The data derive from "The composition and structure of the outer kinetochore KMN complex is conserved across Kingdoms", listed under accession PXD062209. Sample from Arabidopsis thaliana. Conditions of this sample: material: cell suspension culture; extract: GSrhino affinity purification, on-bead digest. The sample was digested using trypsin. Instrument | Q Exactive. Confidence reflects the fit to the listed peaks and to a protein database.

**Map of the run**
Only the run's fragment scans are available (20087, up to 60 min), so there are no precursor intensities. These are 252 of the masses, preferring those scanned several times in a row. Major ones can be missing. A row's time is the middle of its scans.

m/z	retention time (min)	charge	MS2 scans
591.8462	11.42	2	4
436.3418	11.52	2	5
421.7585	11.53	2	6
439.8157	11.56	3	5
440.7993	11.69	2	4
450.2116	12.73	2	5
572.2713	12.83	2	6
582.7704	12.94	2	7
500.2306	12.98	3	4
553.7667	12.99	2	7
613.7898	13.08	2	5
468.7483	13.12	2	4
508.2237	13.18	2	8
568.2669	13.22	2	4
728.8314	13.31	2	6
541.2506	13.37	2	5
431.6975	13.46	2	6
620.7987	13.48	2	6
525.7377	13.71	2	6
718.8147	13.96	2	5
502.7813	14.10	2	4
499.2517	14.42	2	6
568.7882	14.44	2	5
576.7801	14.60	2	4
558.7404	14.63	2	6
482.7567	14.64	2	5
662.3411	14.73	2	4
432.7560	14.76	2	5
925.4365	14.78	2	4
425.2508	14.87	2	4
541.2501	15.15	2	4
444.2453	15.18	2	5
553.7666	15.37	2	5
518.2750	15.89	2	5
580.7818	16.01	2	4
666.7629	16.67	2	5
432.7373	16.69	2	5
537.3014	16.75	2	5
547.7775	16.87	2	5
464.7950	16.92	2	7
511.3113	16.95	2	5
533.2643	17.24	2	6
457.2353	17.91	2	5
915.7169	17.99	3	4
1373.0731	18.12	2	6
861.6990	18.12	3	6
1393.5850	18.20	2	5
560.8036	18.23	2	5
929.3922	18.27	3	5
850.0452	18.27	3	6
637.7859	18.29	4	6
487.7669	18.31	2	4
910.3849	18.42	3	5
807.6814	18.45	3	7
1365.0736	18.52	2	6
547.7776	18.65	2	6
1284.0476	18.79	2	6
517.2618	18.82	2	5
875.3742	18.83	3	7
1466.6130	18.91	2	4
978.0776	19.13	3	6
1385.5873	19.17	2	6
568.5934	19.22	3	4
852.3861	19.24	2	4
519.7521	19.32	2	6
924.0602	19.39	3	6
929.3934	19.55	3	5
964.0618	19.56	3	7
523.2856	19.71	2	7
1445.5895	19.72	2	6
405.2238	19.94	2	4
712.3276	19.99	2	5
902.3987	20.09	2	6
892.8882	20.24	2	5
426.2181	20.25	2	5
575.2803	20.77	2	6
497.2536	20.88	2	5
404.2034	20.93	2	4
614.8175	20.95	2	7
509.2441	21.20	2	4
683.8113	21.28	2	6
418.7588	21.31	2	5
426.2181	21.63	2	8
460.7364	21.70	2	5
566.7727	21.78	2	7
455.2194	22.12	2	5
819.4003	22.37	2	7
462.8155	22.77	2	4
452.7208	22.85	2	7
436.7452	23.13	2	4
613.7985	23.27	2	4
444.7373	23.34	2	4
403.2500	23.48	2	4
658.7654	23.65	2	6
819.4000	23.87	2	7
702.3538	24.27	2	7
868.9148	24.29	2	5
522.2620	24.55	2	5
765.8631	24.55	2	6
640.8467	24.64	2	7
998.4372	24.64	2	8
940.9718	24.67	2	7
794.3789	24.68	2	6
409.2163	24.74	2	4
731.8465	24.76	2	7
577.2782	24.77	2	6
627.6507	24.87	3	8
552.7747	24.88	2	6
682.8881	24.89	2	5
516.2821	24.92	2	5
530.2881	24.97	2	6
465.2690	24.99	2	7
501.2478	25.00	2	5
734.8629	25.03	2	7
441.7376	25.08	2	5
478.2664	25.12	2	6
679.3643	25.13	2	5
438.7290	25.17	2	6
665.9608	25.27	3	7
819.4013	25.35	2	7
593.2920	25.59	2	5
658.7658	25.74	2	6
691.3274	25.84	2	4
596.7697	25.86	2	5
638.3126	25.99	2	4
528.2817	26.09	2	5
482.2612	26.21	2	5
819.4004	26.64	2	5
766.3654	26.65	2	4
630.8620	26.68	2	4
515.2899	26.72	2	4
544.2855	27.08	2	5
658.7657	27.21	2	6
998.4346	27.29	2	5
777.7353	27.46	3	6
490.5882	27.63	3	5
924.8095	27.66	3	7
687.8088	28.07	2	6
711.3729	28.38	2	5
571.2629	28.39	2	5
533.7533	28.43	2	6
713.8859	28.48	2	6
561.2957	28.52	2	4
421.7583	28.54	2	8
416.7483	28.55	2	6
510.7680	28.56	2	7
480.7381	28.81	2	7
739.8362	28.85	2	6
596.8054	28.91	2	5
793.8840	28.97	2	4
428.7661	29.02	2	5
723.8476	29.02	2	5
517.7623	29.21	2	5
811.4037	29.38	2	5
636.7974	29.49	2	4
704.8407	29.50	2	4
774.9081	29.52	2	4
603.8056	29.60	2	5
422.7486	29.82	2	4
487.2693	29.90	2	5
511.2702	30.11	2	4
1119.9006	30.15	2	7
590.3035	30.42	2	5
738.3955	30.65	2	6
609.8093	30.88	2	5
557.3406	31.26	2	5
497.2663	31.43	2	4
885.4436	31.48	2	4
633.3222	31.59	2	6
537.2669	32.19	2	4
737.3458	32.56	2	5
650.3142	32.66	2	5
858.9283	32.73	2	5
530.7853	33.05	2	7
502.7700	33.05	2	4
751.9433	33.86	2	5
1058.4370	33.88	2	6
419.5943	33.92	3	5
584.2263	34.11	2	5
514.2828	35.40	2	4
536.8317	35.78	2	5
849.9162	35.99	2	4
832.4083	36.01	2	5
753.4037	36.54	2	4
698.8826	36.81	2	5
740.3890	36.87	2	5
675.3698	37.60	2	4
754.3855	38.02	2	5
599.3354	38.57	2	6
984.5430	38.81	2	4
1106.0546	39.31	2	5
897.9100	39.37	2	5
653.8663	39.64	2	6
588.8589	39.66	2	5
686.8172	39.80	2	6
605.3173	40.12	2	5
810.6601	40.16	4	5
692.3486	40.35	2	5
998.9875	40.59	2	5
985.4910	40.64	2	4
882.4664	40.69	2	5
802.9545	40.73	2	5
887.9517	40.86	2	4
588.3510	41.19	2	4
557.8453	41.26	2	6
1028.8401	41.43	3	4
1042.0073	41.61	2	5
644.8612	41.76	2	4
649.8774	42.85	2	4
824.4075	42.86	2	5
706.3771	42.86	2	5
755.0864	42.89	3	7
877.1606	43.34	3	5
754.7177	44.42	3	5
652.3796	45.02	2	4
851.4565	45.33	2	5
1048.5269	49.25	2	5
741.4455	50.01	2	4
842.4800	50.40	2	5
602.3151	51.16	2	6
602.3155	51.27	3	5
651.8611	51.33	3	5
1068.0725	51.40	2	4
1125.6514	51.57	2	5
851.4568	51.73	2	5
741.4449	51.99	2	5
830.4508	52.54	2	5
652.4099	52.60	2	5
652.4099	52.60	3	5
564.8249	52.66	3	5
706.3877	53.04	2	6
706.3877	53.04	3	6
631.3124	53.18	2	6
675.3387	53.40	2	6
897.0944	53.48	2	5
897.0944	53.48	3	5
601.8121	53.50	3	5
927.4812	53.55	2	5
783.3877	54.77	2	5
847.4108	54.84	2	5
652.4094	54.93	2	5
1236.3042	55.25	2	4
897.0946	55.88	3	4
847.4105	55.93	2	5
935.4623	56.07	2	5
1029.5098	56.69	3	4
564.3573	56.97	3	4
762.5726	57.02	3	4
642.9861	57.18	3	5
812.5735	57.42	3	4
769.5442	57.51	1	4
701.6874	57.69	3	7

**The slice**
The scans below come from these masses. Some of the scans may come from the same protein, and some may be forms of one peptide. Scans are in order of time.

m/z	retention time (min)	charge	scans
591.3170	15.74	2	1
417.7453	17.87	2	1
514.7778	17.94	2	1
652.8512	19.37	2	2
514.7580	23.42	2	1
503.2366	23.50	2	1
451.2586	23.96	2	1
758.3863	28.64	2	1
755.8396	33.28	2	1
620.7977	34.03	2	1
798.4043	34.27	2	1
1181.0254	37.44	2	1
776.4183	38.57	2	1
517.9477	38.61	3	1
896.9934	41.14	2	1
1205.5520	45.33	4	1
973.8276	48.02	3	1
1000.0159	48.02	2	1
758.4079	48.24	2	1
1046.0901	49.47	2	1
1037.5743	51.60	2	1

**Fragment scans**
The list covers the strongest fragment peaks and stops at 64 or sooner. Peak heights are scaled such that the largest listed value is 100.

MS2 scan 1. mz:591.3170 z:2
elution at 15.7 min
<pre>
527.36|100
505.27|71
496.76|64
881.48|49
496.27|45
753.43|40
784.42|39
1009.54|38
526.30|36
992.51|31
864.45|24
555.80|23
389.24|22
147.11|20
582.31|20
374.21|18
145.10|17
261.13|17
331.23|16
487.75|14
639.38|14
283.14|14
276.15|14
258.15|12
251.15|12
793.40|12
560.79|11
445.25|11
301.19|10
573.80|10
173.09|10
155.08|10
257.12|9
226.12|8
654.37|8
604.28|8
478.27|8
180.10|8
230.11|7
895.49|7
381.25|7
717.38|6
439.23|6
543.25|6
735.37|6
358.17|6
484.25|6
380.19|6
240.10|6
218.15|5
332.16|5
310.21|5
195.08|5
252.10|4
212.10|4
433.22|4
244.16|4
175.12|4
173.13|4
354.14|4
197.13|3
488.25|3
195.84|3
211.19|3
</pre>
Peptide matches:
#1 ATQQNIHLEK | high
Source protein: Vacuolar-sorting protein BRO1 (BRO1, F4HXZ1)
Marked peaks: y8++ (505.27), y8-NH3++ (496.76), y7 (881.48), y8-H2O++ (496.27), y6 (753.43), y8 (1009.54), y4 (526.30), y8-NH3 (992.51), y7-NH3 (864.45), y9++ (555.80), y3 (389.24), y1 (147.11), prec-H2O++ (582.31), a2 (145.10), y5 (639.38), b3-H2O (283.14), y2 (276.15), y2-H2O (258.15), internal IH (251.15), b7 (793.40), b2 (173.09), b2-H2O (155.08), internal QQ (257.12), internal NIHL (478.27), internal TQ (230.11), b5 (543.25), internal TQQ (358.17), internal QQNI (484.25), internal HLE (380.19), internal TQ-H2O (212.10)

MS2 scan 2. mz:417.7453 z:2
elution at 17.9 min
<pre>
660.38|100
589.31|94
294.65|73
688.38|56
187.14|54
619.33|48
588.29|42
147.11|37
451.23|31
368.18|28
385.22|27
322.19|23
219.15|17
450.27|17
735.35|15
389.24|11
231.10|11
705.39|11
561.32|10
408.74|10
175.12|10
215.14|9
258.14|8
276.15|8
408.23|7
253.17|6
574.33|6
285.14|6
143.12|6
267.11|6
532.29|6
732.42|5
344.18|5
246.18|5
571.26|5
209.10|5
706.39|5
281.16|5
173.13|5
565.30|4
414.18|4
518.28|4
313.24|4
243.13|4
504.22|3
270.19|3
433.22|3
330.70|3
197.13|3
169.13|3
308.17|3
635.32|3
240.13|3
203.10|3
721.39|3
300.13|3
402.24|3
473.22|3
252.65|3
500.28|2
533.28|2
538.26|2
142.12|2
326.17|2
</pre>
Peptide matches:
#1 IRDFGVK | high
Source protein: Amidophosphoribosyltransferase 1, chloroplastic (ASE1, Q9SI61) (or a close relative)
Marked peaks: a6 (660.38), b5 (589.31), b6 (688.38), y1 (147.11), b3 (385.22), y4 (450.27), a5 (561.32), prec-H2O++ (408.74), b2-NH3 (253.17), b4 (532.29), y2 (246.18), y5 (565.30), b2 (270.19)

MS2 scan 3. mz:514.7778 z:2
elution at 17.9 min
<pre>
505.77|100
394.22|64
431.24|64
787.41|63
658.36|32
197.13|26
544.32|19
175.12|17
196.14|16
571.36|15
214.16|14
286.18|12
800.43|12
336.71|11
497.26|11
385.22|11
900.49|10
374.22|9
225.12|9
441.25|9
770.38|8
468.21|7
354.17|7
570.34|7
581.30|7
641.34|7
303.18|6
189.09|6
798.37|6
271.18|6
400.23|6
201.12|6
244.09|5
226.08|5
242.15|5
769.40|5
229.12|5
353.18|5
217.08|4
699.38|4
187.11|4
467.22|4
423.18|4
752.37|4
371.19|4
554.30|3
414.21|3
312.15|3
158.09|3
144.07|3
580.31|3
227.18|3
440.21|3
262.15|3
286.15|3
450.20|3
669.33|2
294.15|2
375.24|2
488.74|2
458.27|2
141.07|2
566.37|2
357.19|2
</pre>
Peptide matches:
#1 QLENLGAQR | high
Source protein: Vacuolar-sorting protein BRO1 (BRO1, F4HXZ1)
Marked peaks: prec-H2O++ (505.77), y4 (431.24), y7 (787.41), y6 (658.36), y5 (544.32), y1 (175.12), a2 (214.16), y8 (900.49), y3 (374.22), b2-NH3 (225.12), y7-NH3 (770.38), b4-NH3 (468.21), b3-NH3 (354.17), b5-NH3 (581.30), y6-NH3 (641.34), y2 (303.18), internal EN (244.09), internal EN-H2O (226.08), b2 (242.15), y7-H2O (769.40), b3-H2O (353.18), b4-H2O (467.22), b3 (371.19), y4-NH3 (414.21), y1-NH3 (158.09), b5-H2O (580.31), y2-NH3 (286.15), y3-NH3 (357.19)

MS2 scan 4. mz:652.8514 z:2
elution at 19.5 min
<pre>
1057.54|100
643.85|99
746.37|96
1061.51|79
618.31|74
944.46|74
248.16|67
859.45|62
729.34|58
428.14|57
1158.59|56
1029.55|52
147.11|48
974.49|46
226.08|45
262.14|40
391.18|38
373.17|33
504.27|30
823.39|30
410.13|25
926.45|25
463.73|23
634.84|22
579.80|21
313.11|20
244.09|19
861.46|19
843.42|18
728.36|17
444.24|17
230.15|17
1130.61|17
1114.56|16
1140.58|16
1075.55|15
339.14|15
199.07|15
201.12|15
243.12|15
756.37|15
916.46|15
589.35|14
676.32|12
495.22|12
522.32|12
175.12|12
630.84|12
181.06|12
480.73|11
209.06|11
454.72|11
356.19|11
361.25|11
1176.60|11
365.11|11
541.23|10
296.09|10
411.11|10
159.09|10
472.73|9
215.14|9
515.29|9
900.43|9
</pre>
Peptide matches:
#1 WTRPQSSTLTK | high
Source protein: Vacuolar-sorting protein BRO1 (BRO1, F4HXZ1)
Marked peaks: b9 (1057.54), prec-H2O++ (643.85), b8 (944.46), y2 (248.16), b10 (1158.59), a9 (1029.55), y1 (147.11), b8-H2O (926.45), b8-H2O++ (463.73), b10++ (579.80), y8 (861.46), b7 (843.42), b3 (444.24), y2-H2O (230.15), b10-H2O (1140.58), a8 (916.46), y3 (361.25), Imm-W (159.09), b8++ (472.73)

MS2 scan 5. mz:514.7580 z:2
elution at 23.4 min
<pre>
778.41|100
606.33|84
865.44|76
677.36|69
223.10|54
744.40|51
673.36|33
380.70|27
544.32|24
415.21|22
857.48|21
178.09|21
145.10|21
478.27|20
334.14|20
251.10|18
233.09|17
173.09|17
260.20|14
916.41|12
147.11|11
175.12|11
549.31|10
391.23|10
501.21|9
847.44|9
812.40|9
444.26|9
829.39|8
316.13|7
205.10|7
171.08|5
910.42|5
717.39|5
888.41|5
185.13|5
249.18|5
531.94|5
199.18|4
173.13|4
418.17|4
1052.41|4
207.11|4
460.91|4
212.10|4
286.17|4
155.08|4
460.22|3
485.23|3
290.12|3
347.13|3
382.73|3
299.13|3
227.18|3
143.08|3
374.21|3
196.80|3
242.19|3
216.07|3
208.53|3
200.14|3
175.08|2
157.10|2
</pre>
Peptide matches:
#1 YSTAGASMLK | high
Source protein: Amidophosphoribosyltransferase 1, chloroplastic (ASE1, Q9SI61)
Marked peaks: y8 (778.41), y6 (606.33), y9 (865.44), y7 (677.36), a2 (223.10), y8-H2O++ (380.70), internal TA-CO (145.10), y4 (478.27), b3-H2O (334.14), b2 (251.10), b2-H2O (233.09), internal TA (173.09), y2 (260.20), y1 (147.11), y5 (549.31), y3 (391.23), y9-H2O (847.44), internal TA-H2O (155.08), internal ASM (290.12), internal GASM (347.13), y2-H2O (242.19)

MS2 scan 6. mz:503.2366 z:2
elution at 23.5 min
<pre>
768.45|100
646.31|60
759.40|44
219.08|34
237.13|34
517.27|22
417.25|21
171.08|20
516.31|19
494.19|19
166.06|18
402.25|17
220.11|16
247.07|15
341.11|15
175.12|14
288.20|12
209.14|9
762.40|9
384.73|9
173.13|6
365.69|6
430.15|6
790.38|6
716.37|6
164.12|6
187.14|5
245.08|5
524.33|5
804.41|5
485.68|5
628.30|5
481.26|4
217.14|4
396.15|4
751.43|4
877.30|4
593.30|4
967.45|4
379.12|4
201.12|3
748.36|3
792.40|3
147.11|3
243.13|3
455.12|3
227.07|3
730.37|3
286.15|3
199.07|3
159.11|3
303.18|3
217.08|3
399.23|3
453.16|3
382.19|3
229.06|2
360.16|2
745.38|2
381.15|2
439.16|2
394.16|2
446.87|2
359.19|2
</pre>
Peptide matches:
#1 DMIEDVQR | high
Source protein: Vacuolar-sorting protein BRO1 (BRO1, F4HXZ1)
Marked peaks: y5 (646.31), y6 (759.40), a2 (219.08), y4 (517.27), y3 (402.25), b2 (247.07), y1 (175.12), y5-H2O (628.30), y2-NH3 (286.15), y2 (303.18), b2-H2O (229.06), b3 (360.16)

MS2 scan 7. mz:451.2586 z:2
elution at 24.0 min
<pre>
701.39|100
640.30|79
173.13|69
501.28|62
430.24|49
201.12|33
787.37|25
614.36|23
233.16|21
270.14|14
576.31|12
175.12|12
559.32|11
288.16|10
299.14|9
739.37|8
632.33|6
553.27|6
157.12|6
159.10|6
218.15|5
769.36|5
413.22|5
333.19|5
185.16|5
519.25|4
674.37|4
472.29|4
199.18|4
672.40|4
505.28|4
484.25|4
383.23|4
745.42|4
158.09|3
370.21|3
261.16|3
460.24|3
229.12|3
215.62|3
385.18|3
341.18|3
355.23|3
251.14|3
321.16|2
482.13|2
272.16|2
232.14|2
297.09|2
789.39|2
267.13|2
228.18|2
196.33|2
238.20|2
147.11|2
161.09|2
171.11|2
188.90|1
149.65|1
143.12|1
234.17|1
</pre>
Peptide matches:
#1 SLSIAPTGR | high
Source protein: Periodic tryptophan protein 2 (PWP2, Q8VYZ5)
Marked peaks: y7 (701.39), a2 (173.13), y5 (501.28), y4 (430.24), b2 (201.12), y6 (614.36), b3-H2O (270.14), y1 (175.12), b3 (288.16), y4-NH3 (413.22), y3 (333.19), y5-NH3 (484.25), b4-H2O (383.23), y1-NH3 (158.09), y4++ (215.62), y5++ (251.14), internal SIA (272.16), y2 (232.14)

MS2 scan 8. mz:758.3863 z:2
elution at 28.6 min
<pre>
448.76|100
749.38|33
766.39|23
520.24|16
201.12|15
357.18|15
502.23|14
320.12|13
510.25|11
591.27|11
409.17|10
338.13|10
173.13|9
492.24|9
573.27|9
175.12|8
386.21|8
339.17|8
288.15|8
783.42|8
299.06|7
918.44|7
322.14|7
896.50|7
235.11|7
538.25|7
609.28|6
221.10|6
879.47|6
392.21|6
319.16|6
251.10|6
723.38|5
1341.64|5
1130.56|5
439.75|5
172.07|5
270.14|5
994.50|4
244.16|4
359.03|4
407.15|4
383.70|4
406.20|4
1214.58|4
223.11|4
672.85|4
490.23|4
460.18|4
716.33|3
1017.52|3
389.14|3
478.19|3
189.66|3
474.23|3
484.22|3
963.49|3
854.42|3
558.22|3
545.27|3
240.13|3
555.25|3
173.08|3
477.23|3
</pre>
Peptide matches:
#1 GNLGYDLPGSRPNR | fairly high
Source protein: Periodic tryptophan protein 2 (PWP2, Q8VYZ5)
Marked peaks: y8++ (448.76), prec-H2O++ (749.38), y7-NH3 (766.39), y1 (175.12), y3 (386.21), y7 (783.42), y8 (896.50), y8-NH3 (879.47), y7++ (392.21), b13 (1341.64), b11 (1130.56), y8-H2O++ (439.75), b2 (172.07), y9-NH3 (994.50), y7-NH3++ (383.70), y11-NH3 (1214.58), y12++ (672.85), b7-NH3 (716.33)

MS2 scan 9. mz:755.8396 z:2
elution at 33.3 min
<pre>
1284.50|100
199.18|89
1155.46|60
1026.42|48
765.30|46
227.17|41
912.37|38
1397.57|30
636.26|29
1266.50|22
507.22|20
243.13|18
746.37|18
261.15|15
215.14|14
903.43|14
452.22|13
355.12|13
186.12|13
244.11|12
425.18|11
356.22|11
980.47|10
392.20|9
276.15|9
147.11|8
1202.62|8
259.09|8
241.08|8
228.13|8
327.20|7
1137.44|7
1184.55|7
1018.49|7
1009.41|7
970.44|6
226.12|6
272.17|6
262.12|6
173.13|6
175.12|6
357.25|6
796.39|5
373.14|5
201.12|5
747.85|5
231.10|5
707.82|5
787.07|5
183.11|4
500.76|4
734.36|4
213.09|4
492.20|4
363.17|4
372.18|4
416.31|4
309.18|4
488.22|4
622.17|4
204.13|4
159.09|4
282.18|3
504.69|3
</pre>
Peptide matches:
#1 ILEENFEEDMNK | high
Source protein: DEAD-box ATP-dependent RNA helicase 51 (RH51, Q9LIH9)
Marked peaks: y10 (1284.50), a2 (199.18), y9 (1155.46), y8 (1026.42), y6 (765.30), b2 (227.17), y7 (912.37), y11 (1397.57), y5 (636.26), y10-H2O (1266.50), y4 (507.22), internal LE (243.13), b6 (746.37), y2 (261.15), internal LE-CO (215.14), b3 (356.22), y3 (392.20), y1 (147.11), internal EE (259.09), internal EE-H2O (241.08), y9-H2O (1137.44), internal NF (262.12), internal EE-CO (231.10), internal LEE (372.18)

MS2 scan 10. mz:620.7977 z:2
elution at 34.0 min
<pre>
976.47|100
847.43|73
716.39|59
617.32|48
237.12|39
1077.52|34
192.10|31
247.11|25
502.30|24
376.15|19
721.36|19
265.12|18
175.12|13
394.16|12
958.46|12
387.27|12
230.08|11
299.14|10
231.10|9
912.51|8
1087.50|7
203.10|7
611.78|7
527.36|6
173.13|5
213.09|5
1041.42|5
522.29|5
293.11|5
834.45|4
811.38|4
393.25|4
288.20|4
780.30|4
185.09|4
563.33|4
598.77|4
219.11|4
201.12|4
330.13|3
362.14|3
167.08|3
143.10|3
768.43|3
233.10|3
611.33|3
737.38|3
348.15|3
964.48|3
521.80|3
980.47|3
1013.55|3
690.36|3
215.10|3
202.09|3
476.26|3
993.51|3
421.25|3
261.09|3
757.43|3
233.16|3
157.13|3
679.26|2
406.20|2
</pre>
Peptide matches:
#1 YTEMVDDVIR | high
Source protein: Vacuolar-sorting protein BRO1 (BRO1, F4HXZ1)
Marked peaks: y8 (976.47), y7 (847.43), y6 (716.39), y5 (617.32), a2 (237.12), y9 (1077.52), b2-H2O (247.11), y4 (502.30), b3-H2O (376.15), b2 (265.12), y1 (175.12), b3 (394.16), y8-H2O (958.46), y3 (387.27), prec-H2O++ (611.78), y2 (288.20), internal TEM (362.14), internal EM-CO (233.10), internal VD (215.10), internal EM (261.09)

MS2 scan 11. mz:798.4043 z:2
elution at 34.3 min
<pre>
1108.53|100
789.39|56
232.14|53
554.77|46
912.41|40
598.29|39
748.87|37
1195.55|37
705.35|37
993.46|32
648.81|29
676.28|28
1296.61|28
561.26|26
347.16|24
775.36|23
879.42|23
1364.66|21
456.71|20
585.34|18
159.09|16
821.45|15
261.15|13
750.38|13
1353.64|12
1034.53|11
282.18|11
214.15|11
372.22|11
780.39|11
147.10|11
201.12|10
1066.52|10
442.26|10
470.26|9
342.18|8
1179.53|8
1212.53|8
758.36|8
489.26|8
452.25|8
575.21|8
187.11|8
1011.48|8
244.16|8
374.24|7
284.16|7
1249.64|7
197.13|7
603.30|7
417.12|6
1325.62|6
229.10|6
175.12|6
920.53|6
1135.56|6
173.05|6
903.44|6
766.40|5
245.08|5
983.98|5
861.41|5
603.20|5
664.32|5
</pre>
Peptide matches:
#1 VSLTSPVHVDVDDGR | high
Source protein: DEAD-box ATP-dependent RNA helicase 51 (RH51, Q9LIH9)
Marked peaks: y10 (1108.53), prec-H2O++ (789.39), y2 (232.14), y10++ (554.77), y8 (912.41), y11++ (598.29), y14++ (748.87), y11 (1195.55), y13++ (705.35), y9-H2O (993.46), y12++ (648.81), y6 (676.28), y12 (1296.61), y5 (561.26), y3 (347.16), y7 (775.36), b13 (1364.66), y8++ (456.71), b8 (821.45), b3-H2O (282.18), b5-H2O (470.26), b2 (187.11), y9 (1011.48), internal SPV (284.16), b12 (1249.64), internal PV (197.13), y1 (175.12), internal DG (173.05)

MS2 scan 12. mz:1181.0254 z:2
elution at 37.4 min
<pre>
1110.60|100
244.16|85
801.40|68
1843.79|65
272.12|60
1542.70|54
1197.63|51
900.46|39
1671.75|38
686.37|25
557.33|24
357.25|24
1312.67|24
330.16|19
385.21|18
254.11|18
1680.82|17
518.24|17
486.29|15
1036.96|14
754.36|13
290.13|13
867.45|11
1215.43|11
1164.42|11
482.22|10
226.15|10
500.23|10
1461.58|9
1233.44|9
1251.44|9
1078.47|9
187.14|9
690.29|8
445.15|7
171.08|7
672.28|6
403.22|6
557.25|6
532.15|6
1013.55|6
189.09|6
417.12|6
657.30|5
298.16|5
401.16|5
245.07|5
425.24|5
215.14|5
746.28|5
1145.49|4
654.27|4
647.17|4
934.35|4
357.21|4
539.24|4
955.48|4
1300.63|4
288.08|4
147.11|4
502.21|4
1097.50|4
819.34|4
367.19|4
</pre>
Peptide matches:
#1 STTLDGDEDDDSPIVDEAELPK | high
Source protein: DCP5 (AXX17_At1g26440, A0A178WFG5)
Marked peaks: y10 (1110.60), y2 (244.16), y7 (801.40), y17 (1843.79), b3-H2O (272.12), y14 (1542.70), y11 (1197.63), y8 (900.46), y15 (1671.75), y6 (686.37), y5 (557.33), y3 (357.25), y12 (1312.67), internal TLD (330.16), b4-H2O (385.21), b5 (518.24), y4 (486.29), b3 (290.13), b11 (1164.42), y2-H2O (226.15), b5-H2O (500.23), b14 (1461.58), b12-H2O (1233.44), b12 (1251.44), y20-NH3++ (1078.47), internal TL-CO (187.14), b7 (690.29), internal DEAE (445.15), b2-H2O (171.08), b7-H2O (672.28), b4 (403.22), b6-H2O (557.25), y9 (1013.55), b2 (189.09), internal DGDE (417.12), internal LDGD (401.16), internal DE (245.07), internal PIVD (425.24), internal TL (215.14), b9 (934.35), internal DGD (288.08), y1 (147.11), b8 (819.34)

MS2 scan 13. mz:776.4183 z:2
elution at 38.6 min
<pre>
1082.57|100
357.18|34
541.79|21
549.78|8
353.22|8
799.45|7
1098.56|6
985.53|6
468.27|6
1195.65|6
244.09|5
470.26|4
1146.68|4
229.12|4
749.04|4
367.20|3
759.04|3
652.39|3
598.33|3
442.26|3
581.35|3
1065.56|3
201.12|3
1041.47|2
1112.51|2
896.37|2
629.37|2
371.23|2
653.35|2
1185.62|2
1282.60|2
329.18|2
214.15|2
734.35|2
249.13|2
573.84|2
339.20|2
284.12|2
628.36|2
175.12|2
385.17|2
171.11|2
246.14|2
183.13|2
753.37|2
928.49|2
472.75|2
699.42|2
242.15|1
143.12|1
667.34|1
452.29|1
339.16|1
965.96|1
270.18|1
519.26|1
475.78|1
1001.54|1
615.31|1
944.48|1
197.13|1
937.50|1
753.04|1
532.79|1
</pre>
Peptide matches:
#1 LDQLPGEFAIGHVR | high
Source protein: Amidophosphoribosyltransferase 1, chloroplastic (ASE1, Q9SI61)
Marked peaks: y10 (1082.57), b3 (357.18), y10++ (541.79), y7 (799.45), y9 (985.53), y4 (468.27), y11 (1195.65), internal DQ (244.09), b4 (470.26), b2 (229.12), y6 (652.39), y11++ (598.33), a4 (442.26), y5 (581.35), y10-NH3 (1065.56), a2 (201.12), y12-H2O++ (653.35), a3 (329.18), internal QL-CO (214.15), internal QLP (339.20), internal PGE (284.12), y1 (175.12), internal IG (171.11), b7 (753.37), y8 (928.49), internal QL (242.15), internal IG-CO (143.12), b3-H2O (339.16), y10-H2O++ (532.79)

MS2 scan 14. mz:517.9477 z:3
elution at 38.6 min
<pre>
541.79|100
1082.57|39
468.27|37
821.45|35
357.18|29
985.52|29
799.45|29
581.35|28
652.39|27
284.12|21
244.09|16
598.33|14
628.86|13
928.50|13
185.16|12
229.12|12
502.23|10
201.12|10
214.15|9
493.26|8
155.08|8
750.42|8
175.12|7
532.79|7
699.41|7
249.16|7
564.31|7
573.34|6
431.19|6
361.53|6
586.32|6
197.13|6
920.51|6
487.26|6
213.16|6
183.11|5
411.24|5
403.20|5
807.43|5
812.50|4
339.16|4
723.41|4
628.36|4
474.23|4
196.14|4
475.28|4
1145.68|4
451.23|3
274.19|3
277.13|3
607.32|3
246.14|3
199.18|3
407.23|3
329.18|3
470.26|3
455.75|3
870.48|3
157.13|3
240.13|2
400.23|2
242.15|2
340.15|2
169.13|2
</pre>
Same neutral mass as scan 13, in a different charge state and at about the same time. Shared peaks include that scan's y5, y6, y7, y8, y9, y10, y10++ and y11++.
Peptide matches:
#1 LDQLPGEFAIGHVR | high
Source protein: Amidophosphoribosyltransferase 1, chloroplastic (ASE1, Q9SI61)
Marked peaks: y10++ (541.79), y10 (1082.57), y4 (468.27), b3 (357.18), y9 (985.52), y7 (799.45), y5 (581.35), y6 (652.39), internal PGE (284.12), internal DQ (244.09), y11++ (598.33), y8 (928.50), b2 (229.12), internal PGEFA (502.23), a2 (201.12), internal QL-CO (214.15), y9++ (493.26), internal PG (155.08), y1 (175.12), y10-H2O++ (532.79), internal PGEF (431.19), y3 (411.24), b3-H2O (339.16), y2 (274.19), a3 (329.18), b4 (470.26), y8-H2O++ (455.75), y7++ (400.23), internal QL (242.15), b3-NH3 (340.15)

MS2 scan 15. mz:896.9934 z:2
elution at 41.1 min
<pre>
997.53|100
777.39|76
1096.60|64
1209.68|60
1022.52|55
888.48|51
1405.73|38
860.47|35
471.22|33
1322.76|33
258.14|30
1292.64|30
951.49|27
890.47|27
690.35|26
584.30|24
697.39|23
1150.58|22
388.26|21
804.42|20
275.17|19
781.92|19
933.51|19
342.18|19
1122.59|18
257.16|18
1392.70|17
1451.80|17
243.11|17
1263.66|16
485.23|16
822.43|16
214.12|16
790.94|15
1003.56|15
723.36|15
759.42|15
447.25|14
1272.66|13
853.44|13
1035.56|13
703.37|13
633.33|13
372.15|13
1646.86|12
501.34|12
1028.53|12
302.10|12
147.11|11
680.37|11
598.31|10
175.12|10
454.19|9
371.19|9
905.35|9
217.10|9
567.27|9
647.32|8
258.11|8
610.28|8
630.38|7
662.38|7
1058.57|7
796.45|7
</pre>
Peptide matches:
#1 VNQELLVHTEELLQK | high
Source protein: Vacuolar-sorting protein BRO1 (BRO1, F4HXZ1)
Marked peaks: y8 (997.53), y9 (1096.60), y10 (1209.68), prec-NH3++ (888.48), b12 (1405.73), y7 (860.47), b4 (471.22), y11 (1322.76), y2-NH3 (258.14), b11 (1292.64), b5 (584.30), b6 (697.39), y3 (388.26), y2 (275.17), y13-NH3++ (781.92), b8 (933.51), b3 (342.18), y2-H2O (257.16), y12 (1451.80), internal NQEL (485.23), b2 (214.12), y6 (759.42), b12++ (703.37), internal NQE (372.15), b14 (1646.86), y4 (501.34), y1 (147.11), b6-NH3 (680.37), b4-NH3 (454.19), internal QEL (371.19), b5-NH3 (567.27), internal QE (258.11), y5 (630.38), b7 (796.45)

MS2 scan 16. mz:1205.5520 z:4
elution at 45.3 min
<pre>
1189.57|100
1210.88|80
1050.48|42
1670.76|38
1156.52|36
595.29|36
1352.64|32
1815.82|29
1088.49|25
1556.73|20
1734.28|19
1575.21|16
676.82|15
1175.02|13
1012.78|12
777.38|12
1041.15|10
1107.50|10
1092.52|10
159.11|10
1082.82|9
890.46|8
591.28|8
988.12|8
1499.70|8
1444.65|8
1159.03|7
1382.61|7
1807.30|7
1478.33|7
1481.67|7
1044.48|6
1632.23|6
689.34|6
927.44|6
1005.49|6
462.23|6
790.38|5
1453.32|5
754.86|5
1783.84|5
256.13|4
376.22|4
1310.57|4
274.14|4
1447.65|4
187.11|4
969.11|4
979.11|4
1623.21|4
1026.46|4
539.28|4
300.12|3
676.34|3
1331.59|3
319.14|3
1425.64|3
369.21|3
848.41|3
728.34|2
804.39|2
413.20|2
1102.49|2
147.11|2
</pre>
Peptide matches: no confident match

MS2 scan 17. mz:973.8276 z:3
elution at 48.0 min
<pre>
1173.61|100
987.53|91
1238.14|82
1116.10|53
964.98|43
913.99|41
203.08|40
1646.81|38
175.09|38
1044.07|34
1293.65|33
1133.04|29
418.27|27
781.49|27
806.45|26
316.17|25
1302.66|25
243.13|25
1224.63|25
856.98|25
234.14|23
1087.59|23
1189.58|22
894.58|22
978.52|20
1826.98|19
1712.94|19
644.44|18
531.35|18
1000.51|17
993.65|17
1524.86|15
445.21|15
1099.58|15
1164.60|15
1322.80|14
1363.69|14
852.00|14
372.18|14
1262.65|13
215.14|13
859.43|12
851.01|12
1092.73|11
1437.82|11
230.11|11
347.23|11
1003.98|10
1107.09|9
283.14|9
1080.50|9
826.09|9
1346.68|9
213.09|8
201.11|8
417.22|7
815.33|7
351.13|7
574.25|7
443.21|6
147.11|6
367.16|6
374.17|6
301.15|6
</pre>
Peptide matches:
#1 AMLEEN[Deamidated]GSIFNTSSDTEVVLHLIAISK | high
Source protein: Amidophosphoribosyltransferase 1, chloroplastic (ASE1, Q9SI61)
Marked peaks: y22++ (1173.61), y18++ (987.53), y23++ (1238.14), y21++ (1116.10), y17++ (913.99), b2 (203.08), a2 (175.09), y19++ (1044.07), y24-H2O++ (1293.65), y4 (418.27), y7 (781.49), y15++ (806.45), b3 (316.17), y24++ (1302.66), internal LE (243.13), y16++ (856.98), y2 (234.14), y20++ (1087.59), y8 (894.58), y18-H2O++ (978.52), y17 (1826.98), y16 (1712.94), y6 (644.44), y5 (531.35), y9 (993.65), y14 (1524.86), b4 (445.21), y22-H2O++ (1164.60), y12 (1322.80), internal LEE (372.18), internal LE-CO (215.14), y10 (1092.73), y13 (1437.82), y3 (347.23), y21-H2O++ (1107.09), a4 (417.22), b8-H2O (815.33), b5 (574.25), y1 (147.11), internal MLE (374.17)

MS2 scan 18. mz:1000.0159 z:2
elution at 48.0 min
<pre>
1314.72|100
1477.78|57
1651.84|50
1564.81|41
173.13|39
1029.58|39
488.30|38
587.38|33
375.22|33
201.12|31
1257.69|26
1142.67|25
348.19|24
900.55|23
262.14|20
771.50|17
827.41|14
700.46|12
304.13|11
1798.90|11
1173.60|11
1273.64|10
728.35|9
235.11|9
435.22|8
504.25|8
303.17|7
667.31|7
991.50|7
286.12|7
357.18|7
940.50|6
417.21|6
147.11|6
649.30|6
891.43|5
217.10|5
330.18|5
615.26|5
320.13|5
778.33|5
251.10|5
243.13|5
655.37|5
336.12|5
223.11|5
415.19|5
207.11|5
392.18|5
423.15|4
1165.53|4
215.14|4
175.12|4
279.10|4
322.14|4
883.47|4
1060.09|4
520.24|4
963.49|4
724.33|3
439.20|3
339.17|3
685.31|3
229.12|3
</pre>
Peptide matches:
#1 SLFSSYGDLEEAIVILDK | high
Source protein: UBP1-associated protein 2C (UBA2C, Q9LKA4)
Marked peaks: y12 (1314.72), y13 (1477.78), y15 (1651.84), y14 (1564.81), a2 (173.13), y9 (1029.58), y4 (488.30), y5 (587.38), y3 (375.22), b2 (201.12), y11 (1257.69), y10 (1142.67), b3 (348.19), y8 (900.55), y2 (262.14), y7 (771.50), y6 (700.46), internal FSS-H2O (304.13), y16 (1798.90), internal FS (235.11), b4 (435.22), b5-H2O (504.25), b6-H2O (667.31), prec-NH3++ (991.50), b4-H2O (417.21), y1 (147.11), internal FS-H2O (217.10), b3-H2O (330.18), internal SY (251.10), internal LE (243.13), internal YGD (336.12), internal SY-CO (223.11), internal FS-CO (207.11), internal SYGD (423.15), internal LE-CO (215.14), internal FSS (322.14), b7-H2O (724.33), internal DL (229.12)

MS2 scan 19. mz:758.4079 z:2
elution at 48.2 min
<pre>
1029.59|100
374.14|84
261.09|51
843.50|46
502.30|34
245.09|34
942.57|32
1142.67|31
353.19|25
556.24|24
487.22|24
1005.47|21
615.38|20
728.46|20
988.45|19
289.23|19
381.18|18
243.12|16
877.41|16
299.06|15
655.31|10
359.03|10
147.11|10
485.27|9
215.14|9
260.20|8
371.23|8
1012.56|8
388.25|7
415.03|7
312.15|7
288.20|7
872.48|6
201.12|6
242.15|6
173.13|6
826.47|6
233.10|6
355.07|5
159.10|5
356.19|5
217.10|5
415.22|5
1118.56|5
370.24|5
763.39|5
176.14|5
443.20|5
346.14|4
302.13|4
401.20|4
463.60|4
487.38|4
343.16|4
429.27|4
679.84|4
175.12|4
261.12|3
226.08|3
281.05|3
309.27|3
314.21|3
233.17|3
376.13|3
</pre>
Peptide matches:
#1 [Acetyl]-AMEISVDLINQLK | high
Source protein: Uncharacterized protein AT4g20720 (F21C20.70, Q9SVH5)
Marked peaks: y9 (1029.59), b3 (374.14), internal ME (261.09), y7 (843.50), y4 (502.30), b2 (245.09), y8 (942.57), y10 (1142.67), b5-H2O (556.24), b4 (487.22), y5 (615.38), y6 (728.46), b6-H2O (655.31), y1 (147.11), y4-NH3 (485.27), y2 (260.20), y3-NH3 (371.23), y9-NH3 (1012.56), y3 (388.25), internal IS (201.12), internal QL (242.15), internal IS-CO (173.13), y7-NH3 (826.47), internal ME-CO (233.10), internal INQ (356.19), a2 (217.10), internal ISVD (415.22), y3-H2O (370.24), a3 (346.14)

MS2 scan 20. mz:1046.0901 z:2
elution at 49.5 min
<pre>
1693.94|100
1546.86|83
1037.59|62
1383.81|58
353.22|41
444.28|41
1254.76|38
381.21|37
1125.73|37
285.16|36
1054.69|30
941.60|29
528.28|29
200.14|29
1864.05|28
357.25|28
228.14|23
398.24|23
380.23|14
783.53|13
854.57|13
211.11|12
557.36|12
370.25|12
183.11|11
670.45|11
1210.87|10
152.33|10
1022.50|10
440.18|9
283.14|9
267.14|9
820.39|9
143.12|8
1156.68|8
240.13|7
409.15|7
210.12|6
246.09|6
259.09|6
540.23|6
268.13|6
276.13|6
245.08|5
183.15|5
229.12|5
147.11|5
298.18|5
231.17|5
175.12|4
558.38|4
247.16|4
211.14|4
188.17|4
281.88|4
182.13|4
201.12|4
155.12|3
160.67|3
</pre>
Peptide matches:
#1 QVGIFYEEALSALIISPLK | high
Source protein: Vacuolar-sorting protein BRO1 (BRO1, F4HXZ1)
Marked peaks: y15 (1693.94), y14 (1546.86), prec-NH3++ (1037.59), y13 (1383.81), y4 (444.28), y12 (1254.76), b4-NH3 (381.21), y11 (1125.73), b3 (285.16), y10 (1054.69), y9 (941.60), b5-NH3 (528.28), a2 (200.14), y17 (1864.05), y3 (357.25), b2 (228.14), b4 (398.24), b4-H2O (380.23), y7 (783.53), y8 (854.57), b2-NH3 (211.11), y5 (557.36), a4 (370.25), y6 (670.45), internal FYE (440.18), b3-H2O (267.14), b7-NH3 (820.39), b2-H2O (210.12), internal EE (259.09), b3-NH3 (268.13), internal PL-CO (183.15), y1 (147.11), internal ISP (298.18), internal PL (211.14)

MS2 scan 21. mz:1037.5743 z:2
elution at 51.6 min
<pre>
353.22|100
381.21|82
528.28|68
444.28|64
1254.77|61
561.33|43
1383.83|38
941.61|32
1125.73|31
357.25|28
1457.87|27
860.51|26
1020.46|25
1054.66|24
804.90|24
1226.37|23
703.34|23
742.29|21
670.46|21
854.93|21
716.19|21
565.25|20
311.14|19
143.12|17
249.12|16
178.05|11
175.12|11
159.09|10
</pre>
Against scan 20, the neutral mass is about 17.03 Da lighter. Recurring here: scan 20's y3, y4, y6, y9, y11, y12 and y13. Shifted by that mass: that scan's b4 to 381.21.
Peptide matches:
#1 [Gln->pyro-Glu]-QVGIFYEEALSALIISPLK | high
Source protein: Vacuolar-sorting protein BRO1 (BRO1, F4HXZ1)
Marked peaks: a4 (353.22), b4 (381.21), b5 (528.28), y4 (444.28), y12 (1254.77), y13 (1383.83), y9 (941.61), y11 (1125.73), y3 (357.25), b9 (1020.46), y6 (670.46), internal FY (311.14)

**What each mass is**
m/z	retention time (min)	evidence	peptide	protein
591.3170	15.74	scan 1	ATQQNIHLEK	BRO1
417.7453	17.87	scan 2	IRDFGVK	ASE1 (or a close relative)
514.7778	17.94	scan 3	QLENLGAQR	BRO1
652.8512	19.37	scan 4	WTRPQSSTLTK	BRO1
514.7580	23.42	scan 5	YSTAGASMLK	ASE1
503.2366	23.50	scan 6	DMIEDVQR	BRO1
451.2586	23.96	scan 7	SLSIAPTGR	PWP2
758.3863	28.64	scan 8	GNLGYDLPGSRPNR	PWP2
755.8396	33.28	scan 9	ILEENFEEDMNK	RH51
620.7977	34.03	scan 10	YTEMVDDVIR	BRO1
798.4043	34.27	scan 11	VSLTSPVHVDVDDGR	RH51
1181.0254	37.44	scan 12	STTLDGDEDDDSPIVDEAELPK	DCP5 (A0A178WFG5)
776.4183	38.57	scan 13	LDQLPGEFAIGHVR	ASE1
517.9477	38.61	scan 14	LDQLPGEFAIGHVR	ASE1
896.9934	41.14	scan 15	VNQELLVHTEELLQK	BRO1
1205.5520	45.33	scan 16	unassigned	-
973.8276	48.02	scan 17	AMLEEN[Deamidated]GSIFNTSSDTEVVLHLIAISK	ASE1
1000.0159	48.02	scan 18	SLFSSYGDLEEAIVILDK	UBA2C
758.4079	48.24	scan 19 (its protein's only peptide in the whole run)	[Acetyl]-AMEISVDLINQLK	F21C20.70 (rests on one peptide)
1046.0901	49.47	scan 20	QVGIFYEEALSALIISPLK	BRO1
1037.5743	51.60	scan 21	[Gln->pyro-Glu]-QVGIFYEEALSALIISPLK	BRO1

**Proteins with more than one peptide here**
- Scans 1, 3, 4, 6, 10, 15, 20 and 21: 7 peptides of Vacuolar-sorting protein BRO1 (BRO1, F4HXZ1). These scans cover residues 112-121, 222-240, 381-390, 458-472, 488-498, 571-579 and 713-720 of its 846 residues.
- Scans 2, 5, 13, 14 and 17: 4 peptides of Amidophosphoribosyltransferase 1, chloroplastic (ASE1, Q9SI61). These scans cover residues 150-173, 203-229 and 411-417 of its 566 residues. 1 of the peptides could also come from a close relative.
- Scans 7 and 8: 2 peptides of Periodic tryptophan protein 2 (PWP2, Q8VYZ5). These scans cover residues 705-718 and 727-735 of its 900 residues.
- Scans 9 and 11: 2 peptides of DEAD-box ATP-dependent RNA helicase 51 (RH51, Q9LIH9). These scans cover residues 248-259 and 287-301 of its 568 residues.